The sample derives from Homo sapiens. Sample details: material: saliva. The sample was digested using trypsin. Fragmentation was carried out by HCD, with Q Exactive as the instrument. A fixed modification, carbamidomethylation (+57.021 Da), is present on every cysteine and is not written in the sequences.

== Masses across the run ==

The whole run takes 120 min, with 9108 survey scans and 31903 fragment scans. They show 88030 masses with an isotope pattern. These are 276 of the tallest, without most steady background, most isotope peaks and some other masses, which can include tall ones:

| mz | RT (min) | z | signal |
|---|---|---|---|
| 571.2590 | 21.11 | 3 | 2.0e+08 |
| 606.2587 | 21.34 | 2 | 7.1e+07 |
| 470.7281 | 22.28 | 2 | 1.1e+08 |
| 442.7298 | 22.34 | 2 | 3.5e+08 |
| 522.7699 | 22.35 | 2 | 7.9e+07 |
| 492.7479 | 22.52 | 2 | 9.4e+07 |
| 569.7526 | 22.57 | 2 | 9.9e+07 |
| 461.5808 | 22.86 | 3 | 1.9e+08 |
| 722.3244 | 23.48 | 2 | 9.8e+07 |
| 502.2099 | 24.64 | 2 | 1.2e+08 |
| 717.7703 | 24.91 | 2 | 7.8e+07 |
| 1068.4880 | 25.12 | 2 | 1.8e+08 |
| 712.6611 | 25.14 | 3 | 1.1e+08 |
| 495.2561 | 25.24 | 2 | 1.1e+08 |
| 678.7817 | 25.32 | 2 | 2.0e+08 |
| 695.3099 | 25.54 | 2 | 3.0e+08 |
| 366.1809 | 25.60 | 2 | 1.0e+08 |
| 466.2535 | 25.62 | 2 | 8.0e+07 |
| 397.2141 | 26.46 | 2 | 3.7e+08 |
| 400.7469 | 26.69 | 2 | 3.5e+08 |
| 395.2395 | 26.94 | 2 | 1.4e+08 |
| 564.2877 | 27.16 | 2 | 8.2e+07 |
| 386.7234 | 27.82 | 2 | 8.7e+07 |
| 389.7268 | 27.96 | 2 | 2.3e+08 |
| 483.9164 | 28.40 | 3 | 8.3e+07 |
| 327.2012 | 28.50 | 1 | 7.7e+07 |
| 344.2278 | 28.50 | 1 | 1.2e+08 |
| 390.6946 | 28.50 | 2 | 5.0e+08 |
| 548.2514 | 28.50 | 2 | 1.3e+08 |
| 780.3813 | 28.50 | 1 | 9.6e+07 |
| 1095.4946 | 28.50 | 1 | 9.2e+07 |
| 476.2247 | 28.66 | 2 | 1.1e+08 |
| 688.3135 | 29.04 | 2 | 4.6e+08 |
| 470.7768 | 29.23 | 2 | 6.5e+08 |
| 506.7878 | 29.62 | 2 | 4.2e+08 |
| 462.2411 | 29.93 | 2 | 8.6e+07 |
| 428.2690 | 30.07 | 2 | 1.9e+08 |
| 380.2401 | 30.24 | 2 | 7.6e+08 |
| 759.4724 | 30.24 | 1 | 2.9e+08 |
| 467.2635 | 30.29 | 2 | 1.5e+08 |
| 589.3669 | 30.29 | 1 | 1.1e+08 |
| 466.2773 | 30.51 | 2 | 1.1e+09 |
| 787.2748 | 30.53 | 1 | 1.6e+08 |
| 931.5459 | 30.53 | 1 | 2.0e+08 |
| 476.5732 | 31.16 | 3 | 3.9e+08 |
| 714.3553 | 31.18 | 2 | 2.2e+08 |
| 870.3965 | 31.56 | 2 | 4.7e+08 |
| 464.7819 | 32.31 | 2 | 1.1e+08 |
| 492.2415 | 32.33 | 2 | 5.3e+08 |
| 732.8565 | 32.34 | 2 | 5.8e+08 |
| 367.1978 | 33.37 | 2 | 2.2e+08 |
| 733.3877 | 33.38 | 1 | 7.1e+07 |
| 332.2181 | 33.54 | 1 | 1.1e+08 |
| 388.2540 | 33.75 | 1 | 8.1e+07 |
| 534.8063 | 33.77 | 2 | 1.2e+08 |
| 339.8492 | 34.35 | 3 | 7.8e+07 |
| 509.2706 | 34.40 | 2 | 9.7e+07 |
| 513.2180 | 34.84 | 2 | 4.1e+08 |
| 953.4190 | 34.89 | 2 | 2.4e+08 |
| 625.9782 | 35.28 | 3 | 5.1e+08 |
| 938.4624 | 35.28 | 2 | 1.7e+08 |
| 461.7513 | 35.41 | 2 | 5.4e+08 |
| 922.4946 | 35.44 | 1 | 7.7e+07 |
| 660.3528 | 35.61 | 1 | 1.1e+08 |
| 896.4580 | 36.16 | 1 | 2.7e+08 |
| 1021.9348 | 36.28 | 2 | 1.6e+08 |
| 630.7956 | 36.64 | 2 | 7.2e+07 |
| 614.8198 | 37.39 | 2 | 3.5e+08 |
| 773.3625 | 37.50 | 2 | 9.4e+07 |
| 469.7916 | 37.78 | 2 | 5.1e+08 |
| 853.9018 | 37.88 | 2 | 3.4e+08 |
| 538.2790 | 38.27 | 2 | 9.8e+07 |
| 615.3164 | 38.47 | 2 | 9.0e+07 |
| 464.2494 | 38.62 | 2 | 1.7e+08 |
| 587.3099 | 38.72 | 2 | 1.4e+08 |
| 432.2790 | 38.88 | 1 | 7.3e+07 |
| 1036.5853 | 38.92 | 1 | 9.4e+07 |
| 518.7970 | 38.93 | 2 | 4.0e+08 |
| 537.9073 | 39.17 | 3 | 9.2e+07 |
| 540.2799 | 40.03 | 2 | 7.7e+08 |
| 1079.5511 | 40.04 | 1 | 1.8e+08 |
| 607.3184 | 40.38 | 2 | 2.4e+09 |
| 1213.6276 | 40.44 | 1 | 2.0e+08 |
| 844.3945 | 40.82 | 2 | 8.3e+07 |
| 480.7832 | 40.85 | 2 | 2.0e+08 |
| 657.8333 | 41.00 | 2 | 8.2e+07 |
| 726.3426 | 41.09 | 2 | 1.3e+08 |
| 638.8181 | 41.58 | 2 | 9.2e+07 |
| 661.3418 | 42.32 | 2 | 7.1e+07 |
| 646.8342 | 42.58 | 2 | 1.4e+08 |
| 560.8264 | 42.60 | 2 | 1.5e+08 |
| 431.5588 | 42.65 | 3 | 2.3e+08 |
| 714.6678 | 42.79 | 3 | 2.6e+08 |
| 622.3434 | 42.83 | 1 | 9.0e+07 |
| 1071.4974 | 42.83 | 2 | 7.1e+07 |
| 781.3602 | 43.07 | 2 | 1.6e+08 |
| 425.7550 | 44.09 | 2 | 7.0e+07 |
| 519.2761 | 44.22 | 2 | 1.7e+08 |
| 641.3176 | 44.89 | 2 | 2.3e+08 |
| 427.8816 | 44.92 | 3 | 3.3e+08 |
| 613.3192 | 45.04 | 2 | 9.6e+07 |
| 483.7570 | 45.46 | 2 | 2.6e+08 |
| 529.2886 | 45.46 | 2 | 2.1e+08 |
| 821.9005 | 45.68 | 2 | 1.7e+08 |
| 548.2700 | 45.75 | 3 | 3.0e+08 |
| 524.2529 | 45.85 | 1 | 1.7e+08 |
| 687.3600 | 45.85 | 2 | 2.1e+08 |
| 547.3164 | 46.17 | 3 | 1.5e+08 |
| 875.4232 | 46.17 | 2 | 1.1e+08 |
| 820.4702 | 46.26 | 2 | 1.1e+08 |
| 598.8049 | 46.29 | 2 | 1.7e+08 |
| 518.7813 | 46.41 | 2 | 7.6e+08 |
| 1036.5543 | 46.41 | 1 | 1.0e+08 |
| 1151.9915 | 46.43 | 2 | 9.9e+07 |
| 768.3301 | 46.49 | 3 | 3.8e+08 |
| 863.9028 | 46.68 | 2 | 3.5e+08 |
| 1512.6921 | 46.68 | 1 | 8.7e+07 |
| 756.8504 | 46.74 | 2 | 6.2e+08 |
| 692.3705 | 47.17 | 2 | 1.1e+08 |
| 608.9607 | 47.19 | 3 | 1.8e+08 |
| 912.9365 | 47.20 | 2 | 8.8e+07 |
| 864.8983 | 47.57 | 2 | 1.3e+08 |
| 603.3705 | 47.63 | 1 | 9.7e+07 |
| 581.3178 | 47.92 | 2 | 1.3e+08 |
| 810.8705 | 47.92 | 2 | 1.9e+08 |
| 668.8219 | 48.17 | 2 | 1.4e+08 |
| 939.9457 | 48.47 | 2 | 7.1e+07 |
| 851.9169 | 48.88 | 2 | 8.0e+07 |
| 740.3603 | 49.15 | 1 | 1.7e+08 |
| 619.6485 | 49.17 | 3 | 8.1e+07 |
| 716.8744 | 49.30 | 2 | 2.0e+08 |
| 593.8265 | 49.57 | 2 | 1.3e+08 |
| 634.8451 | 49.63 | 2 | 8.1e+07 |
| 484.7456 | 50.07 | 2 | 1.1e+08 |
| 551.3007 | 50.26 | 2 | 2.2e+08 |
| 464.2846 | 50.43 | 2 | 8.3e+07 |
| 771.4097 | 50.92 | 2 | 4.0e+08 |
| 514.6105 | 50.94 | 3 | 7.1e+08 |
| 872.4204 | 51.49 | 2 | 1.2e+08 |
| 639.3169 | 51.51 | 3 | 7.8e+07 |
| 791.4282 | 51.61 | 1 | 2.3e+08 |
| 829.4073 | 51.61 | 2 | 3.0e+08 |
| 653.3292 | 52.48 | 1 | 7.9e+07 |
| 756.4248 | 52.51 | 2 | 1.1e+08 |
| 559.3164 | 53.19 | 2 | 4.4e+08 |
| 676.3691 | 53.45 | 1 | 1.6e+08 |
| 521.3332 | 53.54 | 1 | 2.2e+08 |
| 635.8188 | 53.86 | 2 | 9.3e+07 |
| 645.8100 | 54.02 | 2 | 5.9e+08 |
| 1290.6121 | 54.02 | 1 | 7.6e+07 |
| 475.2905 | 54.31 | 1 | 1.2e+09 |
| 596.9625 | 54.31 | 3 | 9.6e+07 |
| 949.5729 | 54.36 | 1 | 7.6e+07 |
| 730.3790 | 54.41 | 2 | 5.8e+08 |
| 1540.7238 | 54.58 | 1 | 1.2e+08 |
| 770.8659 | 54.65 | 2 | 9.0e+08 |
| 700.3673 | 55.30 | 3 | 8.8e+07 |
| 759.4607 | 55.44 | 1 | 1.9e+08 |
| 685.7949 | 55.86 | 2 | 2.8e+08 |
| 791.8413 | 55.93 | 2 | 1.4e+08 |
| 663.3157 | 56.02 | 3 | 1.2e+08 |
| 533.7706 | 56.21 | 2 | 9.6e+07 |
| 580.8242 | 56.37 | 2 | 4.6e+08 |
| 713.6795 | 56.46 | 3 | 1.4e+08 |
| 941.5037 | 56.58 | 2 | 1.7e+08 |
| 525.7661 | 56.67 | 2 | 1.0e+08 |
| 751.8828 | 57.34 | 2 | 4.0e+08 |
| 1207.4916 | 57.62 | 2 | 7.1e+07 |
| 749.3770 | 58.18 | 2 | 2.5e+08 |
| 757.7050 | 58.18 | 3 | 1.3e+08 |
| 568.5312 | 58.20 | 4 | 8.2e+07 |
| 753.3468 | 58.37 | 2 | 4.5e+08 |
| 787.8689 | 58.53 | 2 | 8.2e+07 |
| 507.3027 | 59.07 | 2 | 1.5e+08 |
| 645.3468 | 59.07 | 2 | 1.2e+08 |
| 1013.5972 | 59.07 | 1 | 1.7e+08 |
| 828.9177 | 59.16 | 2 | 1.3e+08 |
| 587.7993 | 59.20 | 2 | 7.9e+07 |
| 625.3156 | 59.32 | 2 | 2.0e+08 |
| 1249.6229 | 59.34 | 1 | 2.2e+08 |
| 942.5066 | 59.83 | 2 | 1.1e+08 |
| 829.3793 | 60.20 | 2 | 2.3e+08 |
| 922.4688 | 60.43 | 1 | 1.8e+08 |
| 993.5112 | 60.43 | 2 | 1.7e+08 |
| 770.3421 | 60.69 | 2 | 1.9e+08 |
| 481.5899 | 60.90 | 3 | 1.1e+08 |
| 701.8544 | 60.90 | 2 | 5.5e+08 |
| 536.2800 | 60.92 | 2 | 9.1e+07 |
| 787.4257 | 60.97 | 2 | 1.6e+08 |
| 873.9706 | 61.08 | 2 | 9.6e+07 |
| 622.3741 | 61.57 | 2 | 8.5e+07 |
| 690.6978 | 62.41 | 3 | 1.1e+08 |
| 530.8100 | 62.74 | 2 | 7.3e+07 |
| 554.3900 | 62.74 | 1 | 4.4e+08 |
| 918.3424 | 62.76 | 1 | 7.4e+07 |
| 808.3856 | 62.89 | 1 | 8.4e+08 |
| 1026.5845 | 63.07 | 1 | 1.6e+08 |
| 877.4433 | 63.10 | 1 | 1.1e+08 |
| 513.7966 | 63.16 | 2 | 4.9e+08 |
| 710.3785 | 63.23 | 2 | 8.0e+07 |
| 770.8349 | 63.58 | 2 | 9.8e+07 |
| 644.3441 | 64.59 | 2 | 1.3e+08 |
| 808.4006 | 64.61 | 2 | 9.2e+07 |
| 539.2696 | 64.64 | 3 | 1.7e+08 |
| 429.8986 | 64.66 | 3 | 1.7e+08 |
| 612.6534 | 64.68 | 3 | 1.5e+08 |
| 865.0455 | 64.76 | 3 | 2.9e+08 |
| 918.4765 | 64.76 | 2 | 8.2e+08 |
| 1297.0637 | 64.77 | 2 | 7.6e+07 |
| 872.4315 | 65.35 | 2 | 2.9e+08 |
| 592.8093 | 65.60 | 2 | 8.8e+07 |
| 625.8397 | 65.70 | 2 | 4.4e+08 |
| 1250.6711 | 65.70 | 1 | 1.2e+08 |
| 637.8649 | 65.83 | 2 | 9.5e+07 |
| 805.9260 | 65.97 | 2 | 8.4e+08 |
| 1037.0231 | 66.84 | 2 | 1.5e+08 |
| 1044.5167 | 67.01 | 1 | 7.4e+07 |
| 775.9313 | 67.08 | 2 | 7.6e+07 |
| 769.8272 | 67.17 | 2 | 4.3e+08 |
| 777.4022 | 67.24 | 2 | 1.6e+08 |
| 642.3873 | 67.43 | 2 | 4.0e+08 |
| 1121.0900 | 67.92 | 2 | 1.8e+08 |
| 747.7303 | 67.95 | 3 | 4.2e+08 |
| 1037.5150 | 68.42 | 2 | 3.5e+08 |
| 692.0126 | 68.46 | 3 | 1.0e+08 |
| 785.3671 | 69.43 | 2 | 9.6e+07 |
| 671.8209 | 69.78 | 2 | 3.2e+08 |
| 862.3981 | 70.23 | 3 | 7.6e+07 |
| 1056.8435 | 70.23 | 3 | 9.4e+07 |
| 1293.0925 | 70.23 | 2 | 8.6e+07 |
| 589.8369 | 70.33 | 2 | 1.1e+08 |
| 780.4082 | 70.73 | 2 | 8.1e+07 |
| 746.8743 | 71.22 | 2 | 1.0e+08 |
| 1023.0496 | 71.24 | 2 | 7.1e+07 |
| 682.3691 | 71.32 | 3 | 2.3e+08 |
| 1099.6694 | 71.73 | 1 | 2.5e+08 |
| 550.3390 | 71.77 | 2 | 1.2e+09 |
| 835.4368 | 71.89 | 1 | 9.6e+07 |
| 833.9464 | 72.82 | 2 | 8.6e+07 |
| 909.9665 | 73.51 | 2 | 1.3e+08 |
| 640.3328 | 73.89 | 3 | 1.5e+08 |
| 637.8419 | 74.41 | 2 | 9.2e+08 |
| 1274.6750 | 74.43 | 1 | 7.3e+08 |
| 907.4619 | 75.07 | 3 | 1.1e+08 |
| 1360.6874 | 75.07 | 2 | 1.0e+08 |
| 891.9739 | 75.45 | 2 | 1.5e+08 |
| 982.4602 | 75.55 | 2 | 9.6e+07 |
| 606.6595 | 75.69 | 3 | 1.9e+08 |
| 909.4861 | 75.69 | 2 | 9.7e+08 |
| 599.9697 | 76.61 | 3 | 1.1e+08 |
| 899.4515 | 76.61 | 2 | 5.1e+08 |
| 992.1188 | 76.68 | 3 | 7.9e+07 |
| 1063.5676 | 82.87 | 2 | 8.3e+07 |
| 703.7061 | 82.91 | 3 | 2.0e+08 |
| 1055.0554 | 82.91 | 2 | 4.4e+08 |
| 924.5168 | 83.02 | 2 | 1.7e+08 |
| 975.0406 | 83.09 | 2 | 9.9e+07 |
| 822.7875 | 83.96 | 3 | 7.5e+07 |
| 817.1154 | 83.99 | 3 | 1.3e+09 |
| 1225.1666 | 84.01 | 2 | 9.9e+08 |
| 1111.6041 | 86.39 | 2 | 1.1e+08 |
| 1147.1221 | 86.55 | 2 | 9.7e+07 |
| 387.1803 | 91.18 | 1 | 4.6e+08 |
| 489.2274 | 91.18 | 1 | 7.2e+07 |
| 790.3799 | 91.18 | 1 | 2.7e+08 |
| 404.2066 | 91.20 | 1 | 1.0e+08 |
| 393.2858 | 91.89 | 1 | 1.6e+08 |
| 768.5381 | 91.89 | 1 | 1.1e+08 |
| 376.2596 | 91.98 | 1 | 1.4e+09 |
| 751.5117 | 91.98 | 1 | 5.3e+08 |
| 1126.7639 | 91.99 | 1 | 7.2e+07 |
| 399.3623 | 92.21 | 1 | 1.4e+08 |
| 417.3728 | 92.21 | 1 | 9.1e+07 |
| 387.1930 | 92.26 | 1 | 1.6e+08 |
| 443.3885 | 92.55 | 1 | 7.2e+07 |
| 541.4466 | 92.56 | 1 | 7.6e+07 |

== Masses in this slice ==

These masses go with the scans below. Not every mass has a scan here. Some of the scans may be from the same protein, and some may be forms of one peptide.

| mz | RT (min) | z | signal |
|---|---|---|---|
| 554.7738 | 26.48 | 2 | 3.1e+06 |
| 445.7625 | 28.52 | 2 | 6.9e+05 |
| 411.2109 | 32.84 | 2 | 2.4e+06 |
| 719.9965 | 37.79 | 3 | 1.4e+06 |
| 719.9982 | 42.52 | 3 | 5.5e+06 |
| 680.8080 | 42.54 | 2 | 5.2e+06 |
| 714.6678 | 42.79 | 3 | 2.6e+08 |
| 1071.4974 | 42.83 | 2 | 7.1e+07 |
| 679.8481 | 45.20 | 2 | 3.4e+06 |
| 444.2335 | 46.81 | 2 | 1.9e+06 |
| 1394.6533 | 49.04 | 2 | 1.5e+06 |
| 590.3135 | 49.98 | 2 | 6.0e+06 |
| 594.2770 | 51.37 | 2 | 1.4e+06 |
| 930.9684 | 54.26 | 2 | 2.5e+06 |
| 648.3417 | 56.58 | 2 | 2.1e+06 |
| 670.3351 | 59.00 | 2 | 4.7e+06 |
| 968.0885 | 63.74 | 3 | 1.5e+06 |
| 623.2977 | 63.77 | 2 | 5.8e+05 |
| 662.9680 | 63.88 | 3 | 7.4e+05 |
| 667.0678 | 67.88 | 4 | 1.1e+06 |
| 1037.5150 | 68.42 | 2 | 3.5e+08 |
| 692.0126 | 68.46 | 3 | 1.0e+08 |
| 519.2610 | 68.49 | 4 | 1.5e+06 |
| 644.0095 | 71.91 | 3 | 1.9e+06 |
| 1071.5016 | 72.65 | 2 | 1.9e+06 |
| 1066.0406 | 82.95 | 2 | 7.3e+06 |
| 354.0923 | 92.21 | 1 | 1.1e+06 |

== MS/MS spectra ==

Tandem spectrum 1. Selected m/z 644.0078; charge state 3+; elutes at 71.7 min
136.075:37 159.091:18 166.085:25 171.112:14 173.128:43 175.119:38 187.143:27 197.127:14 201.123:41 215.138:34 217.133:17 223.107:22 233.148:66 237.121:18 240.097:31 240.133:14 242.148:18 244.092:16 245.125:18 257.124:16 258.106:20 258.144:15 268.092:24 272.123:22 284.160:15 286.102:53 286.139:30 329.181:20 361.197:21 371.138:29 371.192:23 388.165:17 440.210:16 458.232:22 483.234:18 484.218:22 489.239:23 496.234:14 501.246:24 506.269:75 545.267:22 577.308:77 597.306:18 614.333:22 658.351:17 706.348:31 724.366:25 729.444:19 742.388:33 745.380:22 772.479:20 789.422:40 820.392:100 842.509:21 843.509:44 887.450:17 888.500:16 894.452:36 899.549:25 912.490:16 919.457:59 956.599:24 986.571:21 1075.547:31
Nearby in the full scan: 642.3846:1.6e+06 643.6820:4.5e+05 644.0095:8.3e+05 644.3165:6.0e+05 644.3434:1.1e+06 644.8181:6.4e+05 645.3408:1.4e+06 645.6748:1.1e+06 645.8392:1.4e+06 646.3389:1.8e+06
Ions assigned: {"y1 +R": 175.119, "y4 +PFS": 506.269, "y5 +A": 577.308, "y6 +E": 706.348, "y7 +N": 820.392, "y8 +V": 919.457, "y10 +GV": 1075.547, "b2 +QQ": 257.124, "b3 +M": 388.165, "b4 +I": 501.246, "b5 +L": 614.333, "b6 +Q": 742.388, "b8 +IG": 912.490, "y2-NH3": 245.125, "y4-NH3": 489.239, "b2-NH3": 240.097, "b3-NH3": 371.138, "b4-H2O": 483.234, "b4-NH3": 484.218, "b5-NH3": 597.306}
Rank 1: QQMILQIGVVNEAPFSR (prob. 0.90)
Protein: Desmocollin-2 (DSC2, Q02487)

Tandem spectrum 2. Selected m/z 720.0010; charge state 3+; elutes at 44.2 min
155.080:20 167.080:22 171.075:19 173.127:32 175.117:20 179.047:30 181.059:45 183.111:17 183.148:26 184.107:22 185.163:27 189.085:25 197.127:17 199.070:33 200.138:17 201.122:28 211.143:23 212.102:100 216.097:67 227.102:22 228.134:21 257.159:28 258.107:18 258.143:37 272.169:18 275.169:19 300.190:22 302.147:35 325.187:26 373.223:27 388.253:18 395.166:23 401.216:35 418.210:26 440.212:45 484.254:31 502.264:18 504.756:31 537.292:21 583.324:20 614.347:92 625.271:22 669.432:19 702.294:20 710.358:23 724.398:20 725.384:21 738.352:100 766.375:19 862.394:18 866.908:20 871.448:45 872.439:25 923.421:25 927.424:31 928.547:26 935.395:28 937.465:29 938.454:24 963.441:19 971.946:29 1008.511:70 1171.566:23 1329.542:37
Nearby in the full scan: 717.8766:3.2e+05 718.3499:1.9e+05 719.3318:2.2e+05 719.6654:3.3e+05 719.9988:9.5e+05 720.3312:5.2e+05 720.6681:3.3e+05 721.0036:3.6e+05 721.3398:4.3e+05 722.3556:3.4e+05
Ions assigned: none
Rank 1: unassigned

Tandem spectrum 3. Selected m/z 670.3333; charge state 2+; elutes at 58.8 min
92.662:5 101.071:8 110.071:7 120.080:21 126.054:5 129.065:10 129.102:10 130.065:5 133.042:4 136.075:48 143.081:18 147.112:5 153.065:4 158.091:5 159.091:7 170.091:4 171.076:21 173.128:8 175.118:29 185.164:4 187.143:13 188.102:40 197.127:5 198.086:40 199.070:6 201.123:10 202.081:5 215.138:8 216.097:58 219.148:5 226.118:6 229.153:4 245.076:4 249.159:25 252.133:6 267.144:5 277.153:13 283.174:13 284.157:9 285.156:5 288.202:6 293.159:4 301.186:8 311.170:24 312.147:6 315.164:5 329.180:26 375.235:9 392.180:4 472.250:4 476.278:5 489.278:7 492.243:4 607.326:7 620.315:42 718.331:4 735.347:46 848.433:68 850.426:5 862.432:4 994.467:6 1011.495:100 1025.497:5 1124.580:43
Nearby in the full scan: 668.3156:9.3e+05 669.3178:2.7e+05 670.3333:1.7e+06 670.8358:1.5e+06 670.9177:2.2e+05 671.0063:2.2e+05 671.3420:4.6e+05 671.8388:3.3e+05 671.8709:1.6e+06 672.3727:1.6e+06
Ions assigned: {"y1 +R": 175.118, "y2 +L": 288.202, "y6": 735.347, "y7 +L": 848.433, "y8 +Y": 1011.495, "y9 +L": 1124.580, "b2 +NT": 216.097, "b3 +L": 329.180, "b4 +Y": 492.243, "y1-NH3": 158.091, "y8-NH3": 994.467, "b2-H2O": 198.086, "b2-NH3": 199.070, "b3-H2O": 311.170, "a2": 188.102, "a3": 301.186, "int(TL-CO)": 187.143, "int(TL-H2O)": 197.127, "int(TL)": 215.138, "int(LY-CO)": 249.159, "int(LY)": 277.153, "imm. Q": 101.071, "imm. Y": 136.075}
Rank 1: NTLYLQM[+15.9949]GS[+27.9949]LR (prob. 0.60)
Protein: Immunoglobulin heavy variable 3-64 (IGHV3-64, A0A075B6Q5), if the peptide is right

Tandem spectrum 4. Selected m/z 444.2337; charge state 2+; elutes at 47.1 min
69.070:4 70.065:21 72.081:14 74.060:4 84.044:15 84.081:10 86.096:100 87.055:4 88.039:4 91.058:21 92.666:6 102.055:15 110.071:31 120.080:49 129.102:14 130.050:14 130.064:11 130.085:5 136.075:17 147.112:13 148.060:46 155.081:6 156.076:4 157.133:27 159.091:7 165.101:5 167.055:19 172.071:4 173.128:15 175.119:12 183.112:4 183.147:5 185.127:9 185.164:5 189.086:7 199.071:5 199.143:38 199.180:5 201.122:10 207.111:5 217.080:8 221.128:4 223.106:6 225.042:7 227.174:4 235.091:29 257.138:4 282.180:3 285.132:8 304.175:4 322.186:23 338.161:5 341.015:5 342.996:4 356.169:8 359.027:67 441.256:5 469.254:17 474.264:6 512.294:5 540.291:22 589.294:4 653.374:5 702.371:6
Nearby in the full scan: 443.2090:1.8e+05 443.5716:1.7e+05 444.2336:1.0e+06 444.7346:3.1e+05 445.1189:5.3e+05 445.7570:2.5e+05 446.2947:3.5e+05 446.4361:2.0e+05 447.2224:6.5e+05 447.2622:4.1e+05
Ions assigned: {"y1 +E": 148.060, "y2 +S": 235.091, "b2 +AL": 185.127, "b3 +H": 322.186, "b4 +F": 469.254, "b5 +A": 540.291, "b6 +I": 653.374, "y1-H2O": 130.050, "y2-H2O": 217.080, "b3-H2O": 304.175, "a2": 157.133, "a4": 441.256, "a5": 512.294, "int(IS-CO)": 173.128, "int(IS-H2O)": 183.112, "int(IS)": 201.122, "int(HF-CO)": 257.138, "int(HF)": 285.132, "int(HFA)": 356.169, "imm. E-H2O": 84.044, "imm. L/I": 86.096, "imm. E": 102.055, "imm. H": 110.071, "imm. F": 120.080}
Rank 1: ALHFAISE (prob. 0.99)
Protein: Cystatin-S (CST4, P01036) (or a close relative)

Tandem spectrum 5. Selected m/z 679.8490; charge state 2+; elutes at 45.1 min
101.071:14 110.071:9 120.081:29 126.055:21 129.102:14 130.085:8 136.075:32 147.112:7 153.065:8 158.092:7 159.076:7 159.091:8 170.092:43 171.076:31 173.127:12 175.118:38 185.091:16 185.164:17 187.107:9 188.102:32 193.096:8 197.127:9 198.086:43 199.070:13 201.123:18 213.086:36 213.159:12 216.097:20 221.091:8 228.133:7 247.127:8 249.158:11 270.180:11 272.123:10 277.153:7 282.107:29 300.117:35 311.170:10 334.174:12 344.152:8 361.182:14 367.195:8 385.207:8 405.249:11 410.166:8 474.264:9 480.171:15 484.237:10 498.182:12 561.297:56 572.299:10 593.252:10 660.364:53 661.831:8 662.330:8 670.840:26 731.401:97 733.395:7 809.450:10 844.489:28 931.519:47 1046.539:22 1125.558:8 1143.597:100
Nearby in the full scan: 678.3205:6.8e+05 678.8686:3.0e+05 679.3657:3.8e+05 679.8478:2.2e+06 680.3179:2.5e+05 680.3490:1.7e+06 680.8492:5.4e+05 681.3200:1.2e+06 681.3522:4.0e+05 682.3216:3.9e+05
Ions assigned: {"y1 +R": 175.118, "y3 +GE": 361.182, "y4 +L": 474.264, "y5 +S": 561.297, "y6 +V": 660.364, "y7 +A": 731.401, "y8 +L": 844.489, "y9 +S": 931.519, "y10 +D": 1046.539, "y11 +P": 1143.597, "y11++": 572.299, "b2 +QS": 216.097, "y1-NH3": 158.092, "y3-NH3": 344.152, "b2-H2O": 198.086, "b2-NH3": 199.070, "b4-H2O": 410.166, "b5-NH3": 498.182, "a1": 101.071, "a2": 188.102, "parent-H2O++": 670.840, "int(SL-CO)": 173.127, "int(SP)": 185.091, "int(VS)": 187.107, "int(SL)": 201.123, "int(PD)": 213.086, "int(SPD-H2O)": 282.107, "int(SPD)": 300.117, "int(PDSLA)": 484.237}
Rank 1: QSPDSLAVSLGER (prob. 0.99)
Protein: Immunoglobulin kappa variable 4-1 (IGKV4-1, P06312)

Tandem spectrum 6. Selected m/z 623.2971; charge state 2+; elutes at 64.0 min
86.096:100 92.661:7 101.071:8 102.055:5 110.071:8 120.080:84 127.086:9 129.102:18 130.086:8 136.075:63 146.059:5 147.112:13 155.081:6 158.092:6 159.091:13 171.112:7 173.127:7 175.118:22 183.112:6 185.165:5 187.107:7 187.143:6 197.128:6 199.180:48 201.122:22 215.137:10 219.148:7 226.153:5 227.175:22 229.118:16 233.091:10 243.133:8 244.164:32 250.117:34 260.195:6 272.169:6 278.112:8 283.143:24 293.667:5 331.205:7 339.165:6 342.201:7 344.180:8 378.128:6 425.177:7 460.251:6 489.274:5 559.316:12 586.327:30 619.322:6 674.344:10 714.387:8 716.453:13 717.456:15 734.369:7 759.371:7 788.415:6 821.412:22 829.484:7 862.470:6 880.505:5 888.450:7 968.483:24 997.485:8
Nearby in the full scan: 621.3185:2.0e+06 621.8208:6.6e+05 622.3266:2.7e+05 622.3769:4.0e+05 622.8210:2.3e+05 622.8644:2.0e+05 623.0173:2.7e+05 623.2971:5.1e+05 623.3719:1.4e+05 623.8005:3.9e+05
Ions assigned: {"y1 +R": 175.118, "y3 +VG": 331.205, "y4 +E": 460.251, "y5 +V": 559.316, "y6 +D": 674.344, "y7 +F": 821.412, "y8 +F": 968.483, "b2 +NY": 278.112, "b3 +F": 425.177, "y1-NH3": 158.092, "a2": 250.117, "imm. E": 102.055, "imm. F": 120.080, "imm. Y": 136.075}
Rank 1: NYFFDVEVGR (prob. 0.99)
Protein: Cystatin-S (CST4, P01036) (or a close relative)

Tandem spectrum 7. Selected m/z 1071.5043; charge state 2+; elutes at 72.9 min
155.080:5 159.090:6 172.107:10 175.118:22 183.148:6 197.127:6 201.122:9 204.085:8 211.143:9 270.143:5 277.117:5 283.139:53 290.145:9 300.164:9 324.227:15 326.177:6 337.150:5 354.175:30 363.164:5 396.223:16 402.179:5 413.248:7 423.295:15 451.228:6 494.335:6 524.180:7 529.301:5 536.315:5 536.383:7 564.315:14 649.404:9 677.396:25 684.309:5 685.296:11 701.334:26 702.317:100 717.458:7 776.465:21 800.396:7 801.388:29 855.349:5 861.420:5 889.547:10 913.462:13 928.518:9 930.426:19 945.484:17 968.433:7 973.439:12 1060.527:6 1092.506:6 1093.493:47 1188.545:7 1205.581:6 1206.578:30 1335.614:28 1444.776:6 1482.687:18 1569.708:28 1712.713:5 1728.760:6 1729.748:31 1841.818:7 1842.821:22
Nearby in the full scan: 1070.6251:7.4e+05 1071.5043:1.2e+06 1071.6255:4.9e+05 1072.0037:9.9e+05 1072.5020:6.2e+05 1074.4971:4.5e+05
Ions assigned: {"y1 +R": 175.118, "y2 +D": 290.145, "y5 +PWE": 702.317, "y6 +V": 801.388, "y7 +E": 930.426, "y8 +Y": 1093.493, "y9 +I": 1206.578, "y10 +E": 1335.614, "y11 +F": 1482.687, "y12 +S": 1569.708, "y13 +C": 1729.748, "y14 +L": 1842.821, "b1 +[+43.0058]-K": 172.107, "b2 +Q": 300.164, "b3 +L": 413.248, "y5-H2O": 684.309, "y5-NH3": 685.296, "y9-H2O": 1188.545, "y13-NH3": 1712.713, "b2-NH3": 283.139, "b3-NH3": 396.223, "int(VP)": 197.127, "int(FE)": 277.117, "int(QLC)": 402.179, "int(CSFE)": 524.180, "imm. W": 159.090}
Rank 1: [+43.0058]-KQLCSFEIYEVPWEDR (prob. 0.55) / K[+43.0058]QLCSFEIYEVPWEDR (prob. 0.35)
Protein: Cystatin-S (CST4, P01036)

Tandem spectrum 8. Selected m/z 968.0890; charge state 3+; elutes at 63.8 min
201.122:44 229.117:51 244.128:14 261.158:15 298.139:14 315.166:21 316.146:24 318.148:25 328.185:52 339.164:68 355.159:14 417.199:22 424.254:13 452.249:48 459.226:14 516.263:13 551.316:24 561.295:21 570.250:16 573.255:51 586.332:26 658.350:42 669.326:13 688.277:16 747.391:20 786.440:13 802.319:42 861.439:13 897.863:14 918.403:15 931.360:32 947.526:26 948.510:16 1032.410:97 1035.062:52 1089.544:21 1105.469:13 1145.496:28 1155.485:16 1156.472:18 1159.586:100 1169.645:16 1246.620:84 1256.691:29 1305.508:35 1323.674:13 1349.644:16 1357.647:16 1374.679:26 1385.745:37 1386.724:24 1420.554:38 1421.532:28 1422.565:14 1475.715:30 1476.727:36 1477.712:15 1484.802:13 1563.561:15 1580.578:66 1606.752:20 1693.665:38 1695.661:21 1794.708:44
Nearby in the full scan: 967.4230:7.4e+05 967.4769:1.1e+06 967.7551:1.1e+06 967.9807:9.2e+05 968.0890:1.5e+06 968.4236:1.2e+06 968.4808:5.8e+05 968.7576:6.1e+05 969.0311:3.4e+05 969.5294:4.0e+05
Ions assigned: {"y4": 573.255, "y5 +D": 688.277, "y6 +N": 802.319, "y7 +E": 931.360, "y8 +T": 1032.410, "y9 +I": 1145.496, "y10 +C": 1305.508, "y11 +D": 1420.554, "y12 +C": 1580.578, "y13 +L": 1693.665, "y14 +T": 1794.708, "y14++": 897.863, "y19++": 1155.485, "b3 +LGM[+15.9949]": 318.148, "y12-NH3": 1563.561, "int(SLD-H2O)": 298.139, "int(SLD)": 316.146, "int(LDV)": 328.185}
Rank 1: LGM[+15.9949]SSVTSLDVTLCDCITENDCTHR isolated at M+2 (prob. 0.99)
Protein: Desmocollin-2 (DSC2, Q02487)

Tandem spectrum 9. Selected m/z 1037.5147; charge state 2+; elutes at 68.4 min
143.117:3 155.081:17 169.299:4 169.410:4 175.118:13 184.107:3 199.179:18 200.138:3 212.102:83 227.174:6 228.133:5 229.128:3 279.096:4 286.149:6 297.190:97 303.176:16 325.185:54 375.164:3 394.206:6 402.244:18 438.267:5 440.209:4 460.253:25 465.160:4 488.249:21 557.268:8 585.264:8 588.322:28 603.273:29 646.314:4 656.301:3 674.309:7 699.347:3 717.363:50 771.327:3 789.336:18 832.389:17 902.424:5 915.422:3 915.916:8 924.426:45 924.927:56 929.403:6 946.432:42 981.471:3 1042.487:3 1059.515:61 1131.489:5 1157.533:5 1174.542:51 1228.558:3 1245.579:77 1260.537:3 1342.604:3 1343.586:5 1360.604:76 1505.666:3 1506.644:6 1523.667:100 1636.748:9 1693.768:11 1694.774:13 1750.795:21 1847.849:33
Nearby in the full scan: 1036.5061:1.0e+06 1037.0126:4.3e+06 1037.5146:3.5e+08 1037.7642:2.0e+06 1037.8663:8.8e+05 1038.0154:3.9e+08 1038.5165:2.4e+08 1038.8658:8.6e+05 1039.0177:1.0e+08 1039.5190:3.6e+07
Ions assigned: {"y1 +R": 175.118, "y2 +Q": 303.176, "y3 +V": 402.244, "y4 +W": 588.322, "y5 +E": 717.363, "y6 +D": 832.389, "y7 +N": 946.432, "y8 +L": 1059.515, "y9 +D": 1174.542, "y10 +A": 1245.579, "y11 +D": 1360.604, "y12 +Y": 1523.667, "y13 +I": 1636.748, "y14 +G": 1693.768, "y15 +G": 1750.795, "y16 +P": 1847.849, "y16++": 924.426, "b2 +II": 227.174, "b5 +PGG": 438.267, "y2-NH3": 286.149, "y5-H2O": 699.347, "y7-NH3": 929.403, "y8-NH3": 1042.487, "y10-NH3": 1228.558, "y11-H2O": 1342.604, "y11-NH3": 1343.586, "y12-H2O": 1505.666, "y12-NH3": 1506.644, "y16-H2O++": 915.422, "y16-NH3++": 915.916, "a2": 199.179, "int(PG)": 155.081, "int(LN-CO)": 200.138, "int(PGG)": 212.102, "int(LN)": 228.133, "int(YD)": 279.096, "int(IPGG)": 325.185, "int(YDAD)": 465.160, "int(PGGIY)": 488.249, "int(PGGIYD)": 603.273, "y16++ iso1": 924.927, "y14 iso1": 1694.774}
Rank 1: IIPGGIYDADLNDEWVQR (prob. 0.99)
Protein: Cystatin-S (CST4, P01036)

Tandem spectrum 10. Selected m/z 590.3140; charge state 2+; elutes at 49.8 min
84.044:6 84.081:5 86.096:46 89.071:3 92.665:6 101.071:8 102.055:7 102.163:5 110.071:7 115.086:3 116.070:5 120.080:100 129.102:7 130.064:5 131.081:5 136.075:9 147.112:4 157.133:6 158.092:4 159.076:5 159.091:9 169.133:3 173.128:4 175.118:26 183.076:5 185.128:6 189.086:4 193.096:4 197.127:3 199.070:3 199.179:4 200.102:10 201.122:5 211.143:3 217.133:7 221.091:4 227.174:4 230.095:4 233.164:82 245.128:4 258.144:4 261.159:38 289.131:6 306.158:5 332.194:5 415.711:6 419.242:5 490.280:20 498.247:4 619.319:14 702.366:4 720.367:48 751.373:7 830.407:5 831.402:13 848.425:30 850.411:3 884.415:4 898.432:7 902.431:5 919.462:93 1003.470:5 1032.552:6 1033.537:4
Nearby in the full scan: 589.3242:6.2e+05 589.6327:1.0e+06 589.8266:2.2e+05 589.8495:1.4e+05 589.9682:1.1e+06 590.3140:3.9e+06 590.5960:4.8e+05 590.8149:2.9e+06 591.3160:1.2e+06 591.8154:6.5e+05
Ions assigned: {"y1 +R": 175.118, "y2 +M": 306.158, "y3 +L": 419.242, "y4 +A": 490.280, "y5 +E": 619.319, "y6 +T": 720.367, "y7 +Q": 848.425, "y8 +A": 919.462, "y9 +L": 1032.552, "b2 +FL": 261.159, "b3 +A": 332.194, "y1-NH3": 158.092, "y2-NH3": 289.131, "y7-NH3": 831.402, "y7-H2O++": 415.711, "y8-NH3": 902.431, "a2": 233.164, "int(LA-CO)": 157.133, "int(LA)": 185.128, "int(AQ)": 200.102, "imm. E-H2O": 84.044, "imm. L/I": 86.096, "imm. Q": 101.071, "imm. E": 102.055, "imm. F": 120.080}
Rank 1: FLAQTEALMR (prob. 0.99)
Protein: Glucose-6-phosphate isomerase (GPI, P06744)

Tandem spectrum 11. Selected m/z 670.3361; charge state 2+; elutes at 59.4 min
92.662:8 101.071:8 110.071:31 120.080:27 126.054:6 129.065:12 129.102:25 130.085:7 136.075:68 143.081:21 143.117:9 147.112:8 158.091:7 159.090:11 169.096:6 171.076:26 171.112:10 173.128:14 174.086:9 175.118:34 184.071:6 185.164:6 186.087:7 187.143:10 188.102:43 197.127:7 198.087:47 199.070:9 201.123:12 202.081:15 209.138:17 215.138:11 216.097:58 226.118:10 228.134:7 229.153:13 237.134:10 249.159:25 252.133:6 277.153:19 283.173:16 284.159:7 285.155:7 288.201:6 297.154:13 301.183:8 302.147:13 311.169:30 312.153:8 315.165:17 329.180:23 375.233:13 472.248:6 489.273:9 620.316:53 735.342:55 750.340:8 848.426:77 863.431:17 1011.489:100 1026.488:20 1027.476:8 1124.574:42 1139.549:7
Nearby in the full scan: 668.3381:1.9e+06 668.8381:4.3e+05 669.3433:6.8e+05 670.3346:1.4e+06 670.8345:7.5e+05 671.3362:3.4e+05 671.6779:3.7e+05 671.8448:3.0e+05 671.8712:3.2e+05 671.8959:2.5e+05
Ions assigned: {"y1 +R": 175.118, "y2 +L": 288.201, "y6": 735.342, "y7 +L": 848.426, "y8 +Y": 1011.489, "y9 +L": 1124.574, "b2 +NT": 216.097, "b3 +L": 329.180, "y1-NH3": 158.091, "b2-H2O": 198.087, "b2-NH3": 199.070, "b3-H2O": 311.169, "b3-NH3": 312.153, "a2": 188.102, "a3": 301.183, "int(TL-CO)": 187.143, "int(TL-H2O)": 197.127, "int(TL)": 215.138, "int(LY-CO)": 249.159, "int(LY)": 277.153, "imm. Q": 101.071, "imm. Y": 136.075}
Rank 1: NTLYLQM[+15.9949]GS[+27.9949]LR (prob. 0.70)
Protein: Immunoglobulin heavy variable 3-64 (IGHV3-64, A0A075B6Q5), if the peptide is right

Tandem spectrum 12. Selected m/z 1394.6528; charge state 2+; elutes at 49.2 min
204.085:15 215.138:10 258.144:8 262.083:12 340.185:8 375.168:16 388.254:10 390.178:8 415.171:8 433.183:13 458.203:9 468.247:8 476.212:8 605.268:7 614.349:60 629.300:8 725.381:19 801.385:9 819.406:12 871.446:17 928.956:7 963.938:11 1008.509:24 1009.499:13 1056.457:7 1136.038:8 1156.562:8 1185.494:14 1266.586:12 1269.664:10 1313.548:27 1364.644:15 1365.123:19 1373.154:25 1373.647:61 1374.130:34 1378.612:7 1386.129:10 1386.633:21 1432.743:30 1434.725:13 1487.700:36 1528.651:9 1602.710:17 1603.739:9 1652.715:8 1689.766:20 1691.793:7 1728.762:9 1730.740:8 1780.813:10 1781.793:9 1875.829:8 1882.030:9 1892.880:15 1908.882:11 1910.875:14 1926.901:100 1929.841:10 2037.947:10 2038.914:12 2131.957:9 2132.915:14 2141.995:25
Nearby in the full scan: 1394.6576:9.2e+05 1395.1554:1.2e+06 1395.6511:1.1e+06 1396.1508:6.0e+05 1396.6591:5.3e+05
Ions assigned: none
Rank 1: unknown

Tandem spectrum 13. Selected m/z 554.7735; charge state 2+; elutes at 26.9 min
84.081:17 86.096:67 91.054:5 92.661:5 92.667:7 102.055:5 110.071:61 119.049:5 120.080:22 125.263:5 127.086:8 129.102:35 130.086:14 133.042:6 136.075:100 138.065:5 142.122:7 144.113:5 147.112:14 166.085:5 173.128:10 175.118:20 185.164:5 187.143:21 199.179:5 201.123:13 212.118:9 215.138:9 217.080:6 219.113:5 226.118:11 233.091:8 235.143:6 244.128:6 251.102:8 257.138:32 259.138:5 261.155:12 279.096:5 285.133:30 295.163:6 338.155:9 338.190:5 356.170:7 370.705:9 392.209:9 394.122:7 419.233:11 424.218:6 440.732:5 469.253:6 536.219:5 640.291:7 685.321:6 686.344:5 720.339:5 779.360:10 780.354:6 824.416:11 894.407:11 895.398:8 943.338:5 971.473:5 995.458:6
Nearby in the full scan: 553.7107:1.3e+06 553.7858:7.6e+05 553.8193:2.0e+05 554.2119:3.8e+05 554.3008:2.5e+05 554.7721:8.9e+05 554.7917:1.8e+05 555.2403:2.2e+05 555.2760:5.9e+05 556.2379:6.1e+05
Ions assigned: {"y1 +K": 147.112, "y2 +N": 261.155, "y3 +Y": 424.218, "y5 +SE": 640.291, "y7 +AI": 824.416, "y8 +F": 971.473, "b2 +HF": 285.133, "b3 +A": 356.170, "b4 +I": 469.253, "b6 +SE": 685.321, "y1-H2O": 129.102, "y1-NH3": 130.086, "y2-NH3": 244.128, "b3-H2O": 338.155, "a2": 257.138, "int(IS-CO)": 173.128, "int(IS)": 201.123, "int(SE)": 217.080, "int(FA)": 219.113, "imm. K-NH3": 84.081, "imm. L/I": 86.096, "imm. E": 102.055, "imm. H": 110.071, "imm. F": 120.080, "imm. Y": 136.075}
Rank 1: HFAISEYNK (prob. 0.99)
Protein: Cystatin-S (CST4, P01036) (or a close relative)

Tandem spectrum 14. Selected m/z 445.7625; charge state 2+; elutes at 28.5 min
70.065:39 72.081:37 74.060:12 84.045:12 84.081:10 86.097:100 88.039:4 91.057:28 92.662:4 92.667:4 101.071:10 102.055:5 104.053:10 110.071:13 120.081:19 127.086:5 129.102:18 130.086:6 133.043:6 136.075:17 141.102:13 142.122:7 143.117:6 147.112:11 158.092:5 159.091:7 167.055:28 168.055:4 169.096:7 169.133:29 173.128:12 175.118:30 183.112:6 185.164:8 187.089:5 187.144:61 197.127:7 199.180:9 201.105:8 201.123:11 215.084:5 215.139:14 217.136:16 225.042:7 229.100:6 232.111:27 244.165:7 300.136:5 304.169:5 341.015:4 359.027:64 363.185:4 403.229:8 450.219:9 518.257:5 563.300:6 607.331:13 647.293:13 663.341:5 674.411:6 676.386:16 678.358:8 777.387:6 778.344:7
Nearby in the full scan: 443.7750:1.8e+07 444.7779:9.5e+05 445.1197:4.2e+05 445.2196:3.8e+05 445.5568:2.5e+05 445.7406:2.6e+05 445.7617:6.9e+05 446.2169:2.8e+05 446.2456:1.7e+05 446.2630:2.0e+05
Ions assigned: {"y1 +K": 147.112, "y3 +SE": 363.185, "y4 +S": 450.219, "y5 +L": 563.300, "y6 +L": 676.386, "b2 +TI": 215.139, "y1-H2O": 129.102, "y1-NH3": 130.086, "b2-H2O": 197.127, "a1": 74.060, "a2": 187.144, "imm. E-H2O": 84.045, "imm. K-NH3": 84.081, "imm. L/I": 86.097, "imm. E": 102.055}
Rank 1: TILLSSEK (prob. 0.85)
Protein: Desmocollin-2 (DSC2, Q02487)

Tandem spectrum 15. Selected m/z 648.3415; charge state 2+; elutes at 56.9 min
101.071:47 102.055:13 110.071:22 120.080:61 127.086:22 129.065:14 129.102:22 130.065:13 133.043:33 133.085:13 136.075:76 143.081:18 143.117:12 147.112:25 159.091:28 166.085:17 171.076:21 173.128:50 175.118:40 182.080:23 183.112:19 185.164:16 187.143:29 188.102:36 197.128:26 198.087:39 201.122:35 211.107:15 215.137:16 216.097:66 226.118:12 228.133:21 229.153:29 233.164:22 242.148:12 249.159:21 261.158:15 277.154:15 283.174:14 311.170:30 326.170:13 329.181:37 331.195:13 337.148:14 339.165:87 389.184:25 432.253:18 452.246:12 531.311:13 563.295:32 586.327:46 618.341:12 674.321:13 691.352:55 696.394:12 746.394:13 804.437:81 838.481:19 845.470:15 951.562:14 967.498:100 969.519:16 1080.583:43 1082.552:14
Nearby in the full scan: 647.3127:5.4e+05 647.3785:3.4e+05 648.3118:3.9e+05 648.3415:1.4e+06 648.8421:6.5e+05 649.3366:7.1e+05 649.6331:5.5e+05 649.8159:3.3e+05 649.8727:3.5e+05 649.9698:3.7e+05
Ions assigned: {"y1 +R": 175.118, "y4 +GSL": 432.253, "y5 +M": 563.295, "y6 +Q": 691.352, "y7 +L": 804.437, "y8 +Y": 967.498, "y9 +L": 1080.583, "b2 +NT": 216.097, "b3 +L": 329.181, "y6-NH3": 674.321, "b2-H2O": 198.087, "b3-H2O": 311.170, "a2": 188.102, "int(MGSL)": 389.184, "imm. Q": 101.071, "imm. Y": 136.075}
Rank 1: NTLYLQMGSLR (prob. 0.99)
Protein: Immunoglobulin heavy variable 3-64 (IGHV3-64, A0A075B6Q5)

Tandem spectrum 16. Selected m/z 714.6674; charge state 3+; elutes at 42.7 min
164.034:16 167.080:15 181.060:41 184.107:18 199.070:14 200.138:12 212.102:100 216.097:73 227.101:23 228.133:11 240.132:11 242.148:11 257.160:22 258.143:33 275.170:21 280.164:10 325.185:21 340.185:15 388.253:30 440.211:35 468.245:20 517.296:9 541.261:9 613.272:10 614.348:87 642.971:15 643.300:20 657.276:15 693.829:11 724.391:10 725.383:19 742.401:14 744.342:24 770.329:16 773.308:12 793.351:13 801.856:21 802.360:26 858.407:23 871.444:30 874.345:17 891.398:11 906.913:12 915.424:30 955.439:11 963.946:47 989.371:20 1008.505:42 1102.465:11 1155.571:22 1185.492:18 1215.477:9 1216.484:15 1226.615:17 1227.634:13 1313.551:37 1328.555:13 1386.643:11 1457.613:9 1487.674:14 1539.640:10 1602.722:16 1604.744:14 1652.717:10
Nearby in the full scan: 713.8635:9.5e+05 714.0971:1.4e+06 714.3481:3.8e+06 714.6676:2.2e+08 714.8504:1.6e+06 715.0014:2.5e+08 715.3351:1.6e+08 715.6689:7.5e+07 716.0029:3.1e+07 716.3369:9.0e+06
Ions assigned: {"y2 +QK": 275.170, "y3 +L": 388.253, "y4 +E": 517.296, "y5 +P": 614.348, "y6 +Q": 742.401, "y7 +E": 871.444, "y8 +H": 1008.505, "y9 +F": 1155.571, "y10 +A": 1226.615, "y11 +C": 1386.643, "y11++": 693.829, "y12 +T": 1487.674, "y12++": 744.342, "y13 +D": 1602.722, "y13++": 801.856, "y14++ +L": 858.407, "y15++ +N": 915.424, "y16++ +P": 963.946, "y16+++": 642.971, "b2 +SQ": 216.097, "y2-H2O": 257.160, "y2-NH3": 258.143, "y6-H2O": 724.391, "y6-NH3": 725.383, "y13-NH3++": 793.351, "y15-NH3++": 906.913, "y16-NH3++": 955.439, "b2-NH3": 199.070, "int(PN-CO)": 184.107, "int(NL-CO)": 200.138, "int(PN)": 212.102, "int(PE)": 227.101, "int(NL)": 228.133, "int(LQ)": 242.148, "int(PNL)": 325.185, "int(PEL)": 340.185, "int(PNLD)": 440.211, "int(QPEL)": 468.245, "int(PNLDT)": 541.261, "y16+++ iso1": 643.300, "y13++ iso1": 802.360}
Rank 1: SQPNLDTCAFHEQPELQK (prob. 0.99)
Protein: Cystatin-S (CST4, P01036) (or a close relative)

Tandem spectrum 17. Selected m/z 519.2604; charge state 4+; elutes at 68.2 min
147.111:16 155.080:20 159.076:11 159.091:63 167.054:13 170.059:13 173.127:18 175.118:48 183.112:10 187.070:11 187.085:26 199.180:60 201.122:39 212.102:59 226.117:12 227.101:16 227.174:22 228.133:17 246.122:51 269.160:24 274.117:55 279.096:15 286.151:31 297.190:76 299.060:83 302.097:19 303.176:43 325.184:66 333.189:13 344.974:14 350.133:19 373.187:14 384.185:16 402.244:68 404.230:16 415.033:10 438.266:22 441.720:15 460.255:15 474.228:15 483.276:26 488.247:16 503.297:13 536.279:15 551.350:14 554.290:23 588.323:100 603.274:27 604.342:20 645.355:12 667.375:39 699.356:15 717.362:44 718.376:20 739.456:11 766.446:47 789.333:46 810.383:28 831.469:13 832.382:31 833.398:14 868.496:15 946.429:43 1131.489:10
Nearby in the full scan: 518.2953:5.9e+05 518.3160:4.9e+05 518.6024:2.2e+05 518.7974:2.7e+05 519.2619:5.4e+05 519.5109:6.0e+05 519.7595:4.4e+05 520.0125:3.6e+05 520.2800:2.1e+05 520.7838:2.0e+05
The same neutral mass as scan 9, in a different charge state and at about the same time. Recurring here: scan 9's b5, y1, y2, y3, y4, y5, y6 and y7.
Ions assigned: {"y1 +R": 175.118, "y2 +Q": 303.176, "y3 +V": 402.244, "y4 +W": 588.323, "y5 +E": 717.362, "y6 +D": 832.382, "y7 +N": 946.429, "b2 +II": 227.174, "b5 +PGG": 438.266, "b6 +I": 551.350, "y2-NH3": 286.151, "y5-H2O": 699.356, "a2": 199.180, "int(PGG)": 212.102, "int(GGI)": 228.133, "int(DAD)": 302.097, "int(IPGG)": 325.184, "int(YDA)": 350.133, "int(PGGIY)": 488.247, "int(PGGIYD)": 603.274, "imm. W": 159.091}
Rank 1: IIPGGIYDADLNDEWVQR (prob. 0.99)
Protein: Cystatin-S (CST4, P01036)

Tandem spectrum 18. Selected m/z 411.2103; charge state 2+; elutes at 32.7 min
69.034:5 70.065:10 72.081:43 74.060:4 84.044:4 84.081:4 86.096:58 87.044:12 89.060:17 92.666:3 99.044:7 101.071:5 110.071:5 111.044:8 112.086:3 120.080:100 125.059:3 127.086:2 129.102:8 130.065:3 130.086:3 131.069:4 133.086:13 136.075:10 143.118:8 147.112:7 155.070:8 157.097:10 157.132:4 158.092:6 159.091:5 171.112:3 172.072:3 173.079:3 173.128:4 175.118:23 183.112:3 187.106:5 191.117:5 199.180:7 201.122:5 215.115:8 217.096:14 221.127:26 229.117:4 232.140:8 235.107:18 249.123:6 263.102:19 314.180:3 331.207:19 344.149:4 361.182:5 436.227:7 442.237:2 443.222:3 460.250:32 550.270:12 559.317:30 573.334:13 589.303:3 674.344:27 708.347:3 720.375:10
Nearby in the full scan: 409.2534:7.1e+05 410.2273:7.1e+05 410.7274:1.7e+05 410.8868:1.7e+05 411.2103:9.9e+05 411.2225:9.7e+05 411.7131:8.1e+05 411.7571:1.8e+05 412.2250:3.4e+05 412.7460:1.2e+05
Relative to scan 6, this peptide measures about 424.17 Da lighter. Recurring here: scan 6's y1, y3, y4, y5 and y6.
Ions assigned: {"y1 +R": 175.118, "y2 +G": 232.140, "y3 +V": 331.207, "y4 +E": 460.250, "y5 +V": 559.317, "y6 +D": 674.344, "b2 +FD": 263.102, "y1-NH3": 158.092, "y2-NH3": 215.115, "y3-NH3": 314.180, "y4-H2O": 442.237, "y4-NH3": 443.222, "a2": 235.107, "int(VG-CO)": 129.102, "int(VG)": 157.097, "int(VE-CO)": 201.122, "int(VE)": 229.117, "imm. V": 72.081, "imm. E-H2O": 84.044, "imm. R-NH3": 112.086, "imm. F": 120.080}
Rank 1: FDVEVGR (prob. 0.99)
Protein: Cystatin-S (CST4, P01036) (or a close relative)

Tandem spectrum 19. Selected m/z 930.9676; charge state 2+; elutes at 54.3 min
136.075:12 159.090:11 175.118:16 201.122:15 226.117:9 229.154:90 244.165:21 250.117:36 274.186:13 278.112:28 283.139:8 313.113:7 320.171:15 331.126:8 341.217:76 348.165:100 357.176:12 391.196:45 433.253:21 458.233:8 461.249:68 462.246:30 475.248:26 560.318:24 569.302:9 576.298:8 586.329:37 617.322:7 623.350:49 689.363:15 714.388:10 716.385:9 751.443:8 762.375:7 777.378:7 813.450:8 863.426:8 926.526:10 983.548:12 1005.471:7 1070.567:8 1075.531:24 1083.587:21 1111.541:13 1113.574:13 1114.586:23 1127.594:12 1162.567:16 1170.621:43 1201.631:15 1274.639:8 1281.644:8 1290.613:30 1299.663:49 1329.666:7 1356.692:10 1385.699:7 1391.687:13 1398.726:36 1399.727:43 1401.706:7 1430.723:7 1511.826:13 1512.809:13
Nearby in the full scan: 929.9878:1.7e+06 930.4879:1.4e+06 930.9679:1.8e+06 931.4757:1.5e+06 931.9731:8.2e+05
Ions assigned: none
Rank 1: unassigned

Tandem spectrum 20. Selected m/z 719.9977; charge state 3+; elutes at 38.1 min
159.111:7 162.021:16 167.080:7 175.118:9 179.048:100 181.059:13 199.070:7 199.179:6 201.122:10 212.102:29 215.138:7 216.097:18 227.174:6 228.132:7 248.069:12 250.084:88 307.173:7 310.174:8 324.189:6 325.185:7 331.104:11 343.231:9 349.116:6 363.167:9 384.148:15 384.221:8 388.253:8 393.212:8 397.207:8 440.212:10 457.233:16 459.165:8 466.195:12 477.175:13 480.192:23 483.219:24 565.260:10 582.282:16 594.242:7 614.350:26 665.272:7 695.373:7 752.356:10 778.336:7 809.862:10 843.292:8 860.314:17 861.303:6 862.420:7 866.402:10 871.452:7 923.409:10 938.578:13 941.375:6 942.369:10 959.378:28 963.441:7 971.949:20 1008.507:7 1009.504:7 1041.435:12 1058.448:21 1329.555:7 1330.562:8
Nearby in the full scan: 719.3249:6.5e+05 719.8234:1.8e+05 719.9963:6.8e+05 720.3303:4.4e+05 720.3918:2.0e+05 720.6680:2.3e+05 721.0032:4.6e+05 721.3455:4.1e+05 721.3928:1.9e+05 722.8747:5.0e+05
Ions assigned: none
Rank 1: no confident match

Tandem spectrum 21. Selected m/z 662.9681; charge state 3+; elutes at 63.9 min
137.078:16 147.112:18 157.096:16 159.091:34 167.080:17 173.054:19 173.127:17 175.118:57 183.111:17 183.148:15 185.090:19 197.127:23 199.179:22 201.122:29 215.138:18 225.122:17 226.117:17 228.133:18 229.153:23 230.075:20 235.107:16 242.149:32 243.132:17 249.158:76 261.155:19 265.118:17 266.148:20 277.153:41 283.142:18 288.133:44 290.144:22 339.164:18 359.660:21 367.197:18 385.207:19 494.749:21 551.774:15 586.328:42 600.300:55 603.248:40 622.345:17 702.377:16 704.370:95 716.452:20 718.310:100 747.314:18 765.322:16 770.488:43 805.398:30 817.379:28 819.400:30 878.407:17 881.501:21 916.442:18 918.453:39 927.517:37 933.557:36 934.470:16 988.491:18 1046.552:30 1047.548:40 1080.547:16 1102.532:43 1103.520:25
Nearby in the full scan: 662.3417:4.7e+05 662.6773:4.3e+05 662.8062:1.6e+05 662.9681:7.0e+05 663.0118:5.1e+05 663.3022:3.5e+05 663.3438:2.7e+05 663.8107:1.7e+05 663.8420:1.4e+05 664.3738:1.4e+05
Ions assigned: {"y1 +R": 175.118, "y2 +D": 290.144, "y5 +PW[+15.9949]E": 718.310, "y5++": 359.660, "y6 +V": 817.379, "b2 +QL": 242.149, "b6": 765.322, "b7 +I": 878.407, "y4-H2O": 603.248, "b2-NH3": 225.122, "b6-H2O": 747.314, "imm. W": 159.091}
Rank 1: QLCSFEIYEVPW[+15.9949]EDR (prob. 0.65) / QLCSFEIYEVP[+15.9949]WEDR (prob. 0.05)
Protein: Cystatin-S (CST4, P01036), if the peptide is right

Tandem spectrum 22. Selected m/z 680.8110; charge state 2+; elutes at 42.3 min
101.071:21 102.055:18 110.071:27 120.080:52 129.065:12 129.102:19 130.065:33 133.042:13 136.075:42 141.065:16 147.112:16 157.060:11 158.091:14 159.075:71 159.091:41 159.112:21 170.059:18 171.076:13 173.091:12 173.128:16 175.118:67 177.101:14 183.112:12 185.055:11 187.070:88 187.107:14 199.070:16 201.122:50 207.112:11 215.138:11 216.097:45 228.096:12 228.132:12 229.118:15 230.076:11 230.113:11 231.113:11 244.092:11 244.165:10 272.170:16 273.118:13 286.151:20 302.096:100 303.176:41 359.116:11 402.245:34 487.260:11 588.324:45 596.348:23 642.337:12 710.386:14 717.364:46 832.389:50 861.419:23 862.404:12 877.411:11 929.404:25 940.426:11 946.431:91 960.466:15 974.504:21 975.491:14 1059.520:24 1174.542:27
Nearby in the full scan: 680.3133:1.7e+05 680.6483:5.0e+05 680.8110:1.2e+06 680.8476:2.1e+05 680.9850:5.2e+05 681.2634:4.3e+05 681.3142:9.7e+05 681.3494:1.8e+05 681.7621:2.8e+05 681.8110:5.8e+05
Compared with scan 17, this peptide measures about 713.41 Da lighter. The peaks in common include scan 17's y1, y2, y3, y4, y5, y6 and y7.
Ions assigned: {"y1 +R": 175.118, "y2 +Q": 303.176, "y3 +V": 402.245, "y4 +W": 588.324, "y5 +E": 717.364, "y6 +D": 832.389, "y7 +N": 946.431, "y8 +L": 1059.520, "y9 +D": 1174.542, "b2 +DA": 187.070, "b3 +D": 302.096, "y1-NH3": 158.091, "y2-NH3": 286.151, "y7-NH3": 929.404, "a2": 159.075, "int(DL-CO)": 201.122, "int(LN)": 228.132, "int(DL)": 229.118, "int(ND)": 230.076, "int(NDE)": 359.116, "imm. Q": 101.071, "imm. E": 102.055, "imm. W": 159.091}
Rank 1: DADLNDEWVQR (prob. 0.99)
Protein: Cystatin-S (CST4, P01036)

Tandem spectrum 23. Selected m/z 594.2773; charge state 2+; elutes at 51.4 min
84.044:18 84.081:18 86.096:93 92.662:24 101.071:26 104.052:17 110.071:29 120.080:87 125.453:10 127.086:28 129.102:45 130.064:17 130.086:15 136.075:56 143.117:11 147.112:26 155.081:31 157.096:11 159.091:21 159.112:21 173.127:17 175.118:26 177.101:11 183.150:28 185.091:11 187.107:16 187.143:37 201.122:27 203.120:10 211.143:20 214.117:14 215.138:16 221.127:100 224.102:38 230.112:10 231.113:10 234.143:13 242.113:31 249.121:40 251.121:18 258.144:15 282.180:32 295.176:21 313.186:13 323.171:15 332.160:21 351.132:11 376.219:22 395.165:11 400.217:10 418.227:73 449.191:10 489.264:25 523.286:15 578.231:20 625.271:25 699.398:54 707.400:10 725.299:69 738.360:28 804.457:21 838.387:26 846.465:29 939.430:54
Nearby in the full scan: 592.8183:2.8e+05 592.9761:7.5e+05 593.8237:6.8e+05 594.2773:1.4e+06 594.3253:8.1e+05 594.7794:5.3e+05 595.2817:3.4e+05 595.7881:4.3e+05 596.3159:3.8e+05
Ions assigned: {"y1 +R": 175.118, "y3 +NC": 449.191, "y4 +E": 578.231, "y5 +F": 725.299, "y6 +I": 838.387, "y7 +T": 939.430, "b2 +TF": 249.121, "b2-H2O": 231.113, "b3-H2O": 332.160, "a2": 221.127, "imm. E-H2O": 84.044, "imm. L/I": 86.096, "imm. F": 120.080}
Rank 1: TFTIFENCR (prob. 0.99)
Protein: Desmocollin-2 (DSC2, Q02487)

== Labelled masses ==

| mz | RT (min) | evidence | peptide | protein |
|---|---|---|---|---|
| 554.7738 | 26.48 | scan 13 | HFAISEYNK | CST4 (or a close relative) |
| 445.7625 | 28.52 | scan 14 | TILLSSEK | DSC2 |
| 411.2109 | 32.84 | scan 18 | FDVEVGR | CST4 (or a close relative) |
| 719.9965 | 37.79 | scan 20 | unknown | - |
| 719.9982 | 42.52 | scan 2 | unknown | - |
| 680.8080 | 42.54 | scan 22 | DADLNDEWVQR | CST4 |
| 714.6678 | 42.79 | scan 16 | SQPNLDTCAFHEQPELQK | CST4 (or a close relative) |
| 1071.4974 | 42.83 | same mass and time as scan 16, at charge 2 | SQPNLDTCAFHEQPELQK | CST4 (or a close relative) |
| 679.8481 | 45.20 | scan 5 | QSPDSLAVSLGER | IGKV4-1 |
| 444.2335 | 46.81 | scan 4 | ALHFAISE | CST4 (or a close relative) |
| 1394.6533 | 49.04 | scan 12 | unknown | - |
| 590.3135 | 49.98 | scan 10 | FLAQTEALMR | GPI |
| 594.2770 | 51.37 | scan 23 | TFTIFENCR | DSC2 |
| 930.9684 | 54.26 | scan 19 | unknown | - |
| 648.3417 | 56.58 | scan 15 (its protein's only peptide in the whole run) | NTLYLQMGSLR | IGHV3-64 (rests on one peptide) |
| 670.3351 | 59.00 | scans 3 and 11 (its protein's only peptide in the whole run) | NTLYLQM[+15.9949]GS[+27.9949]LR (uncertain) | IGHV3-64, if the peptide is right (rests on one peptide) |
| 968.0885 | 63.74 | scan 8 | LGM[+15.9949]SSVTSLDVTLCDCITENDCTHR isolated at M+2 | DSC2 |
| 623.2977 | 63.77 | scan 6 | NYFFDVEVGR | CST4 (or a close relative) |
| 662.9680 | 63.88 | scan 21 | QLCSFEIYEVPW[+15.9949]EDR (uncertain) | CST4, if the peptide is right |
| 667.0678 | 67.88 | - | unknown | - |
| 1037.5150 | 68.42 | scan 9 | IIPGGIYDADLNDEWVQR | CST4 |
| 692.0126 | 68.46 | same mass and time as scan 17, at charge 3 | IIPGGIYDADLNDEWVQR | CST4 |
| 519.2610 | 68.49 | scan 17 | IIPGGIYDADLNDEWVQR | CST4 |
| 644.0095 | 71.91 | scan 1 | QQMILQIGVVNEAPFSR | DSC2 |
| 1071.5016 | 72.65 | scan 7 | [+43.0058]-KQLCSFEIYEVPWEDR (site uncertain) | CST4 |
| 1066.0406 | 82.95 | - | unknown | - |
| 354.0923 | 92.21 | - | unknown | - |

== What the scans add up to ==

- Scans 1, 8, 14 and 23: 4 peptides of Desmocollin-2 (DSC2, Q02487). These scans cover residues 84-91, 249-257, 429-445 and 656-680 of its 901 residues.
- Scans 4, 6, 7, 9, 13, 16, 17, 18 and 22: 8 peptides of Cystatin-S (CST4, P01036). These scans cover residues 29-57, 82-91 and 97-130 of its 141 residues. 5 of the peptides could also come from a close relative. Scan 21 may belong here too.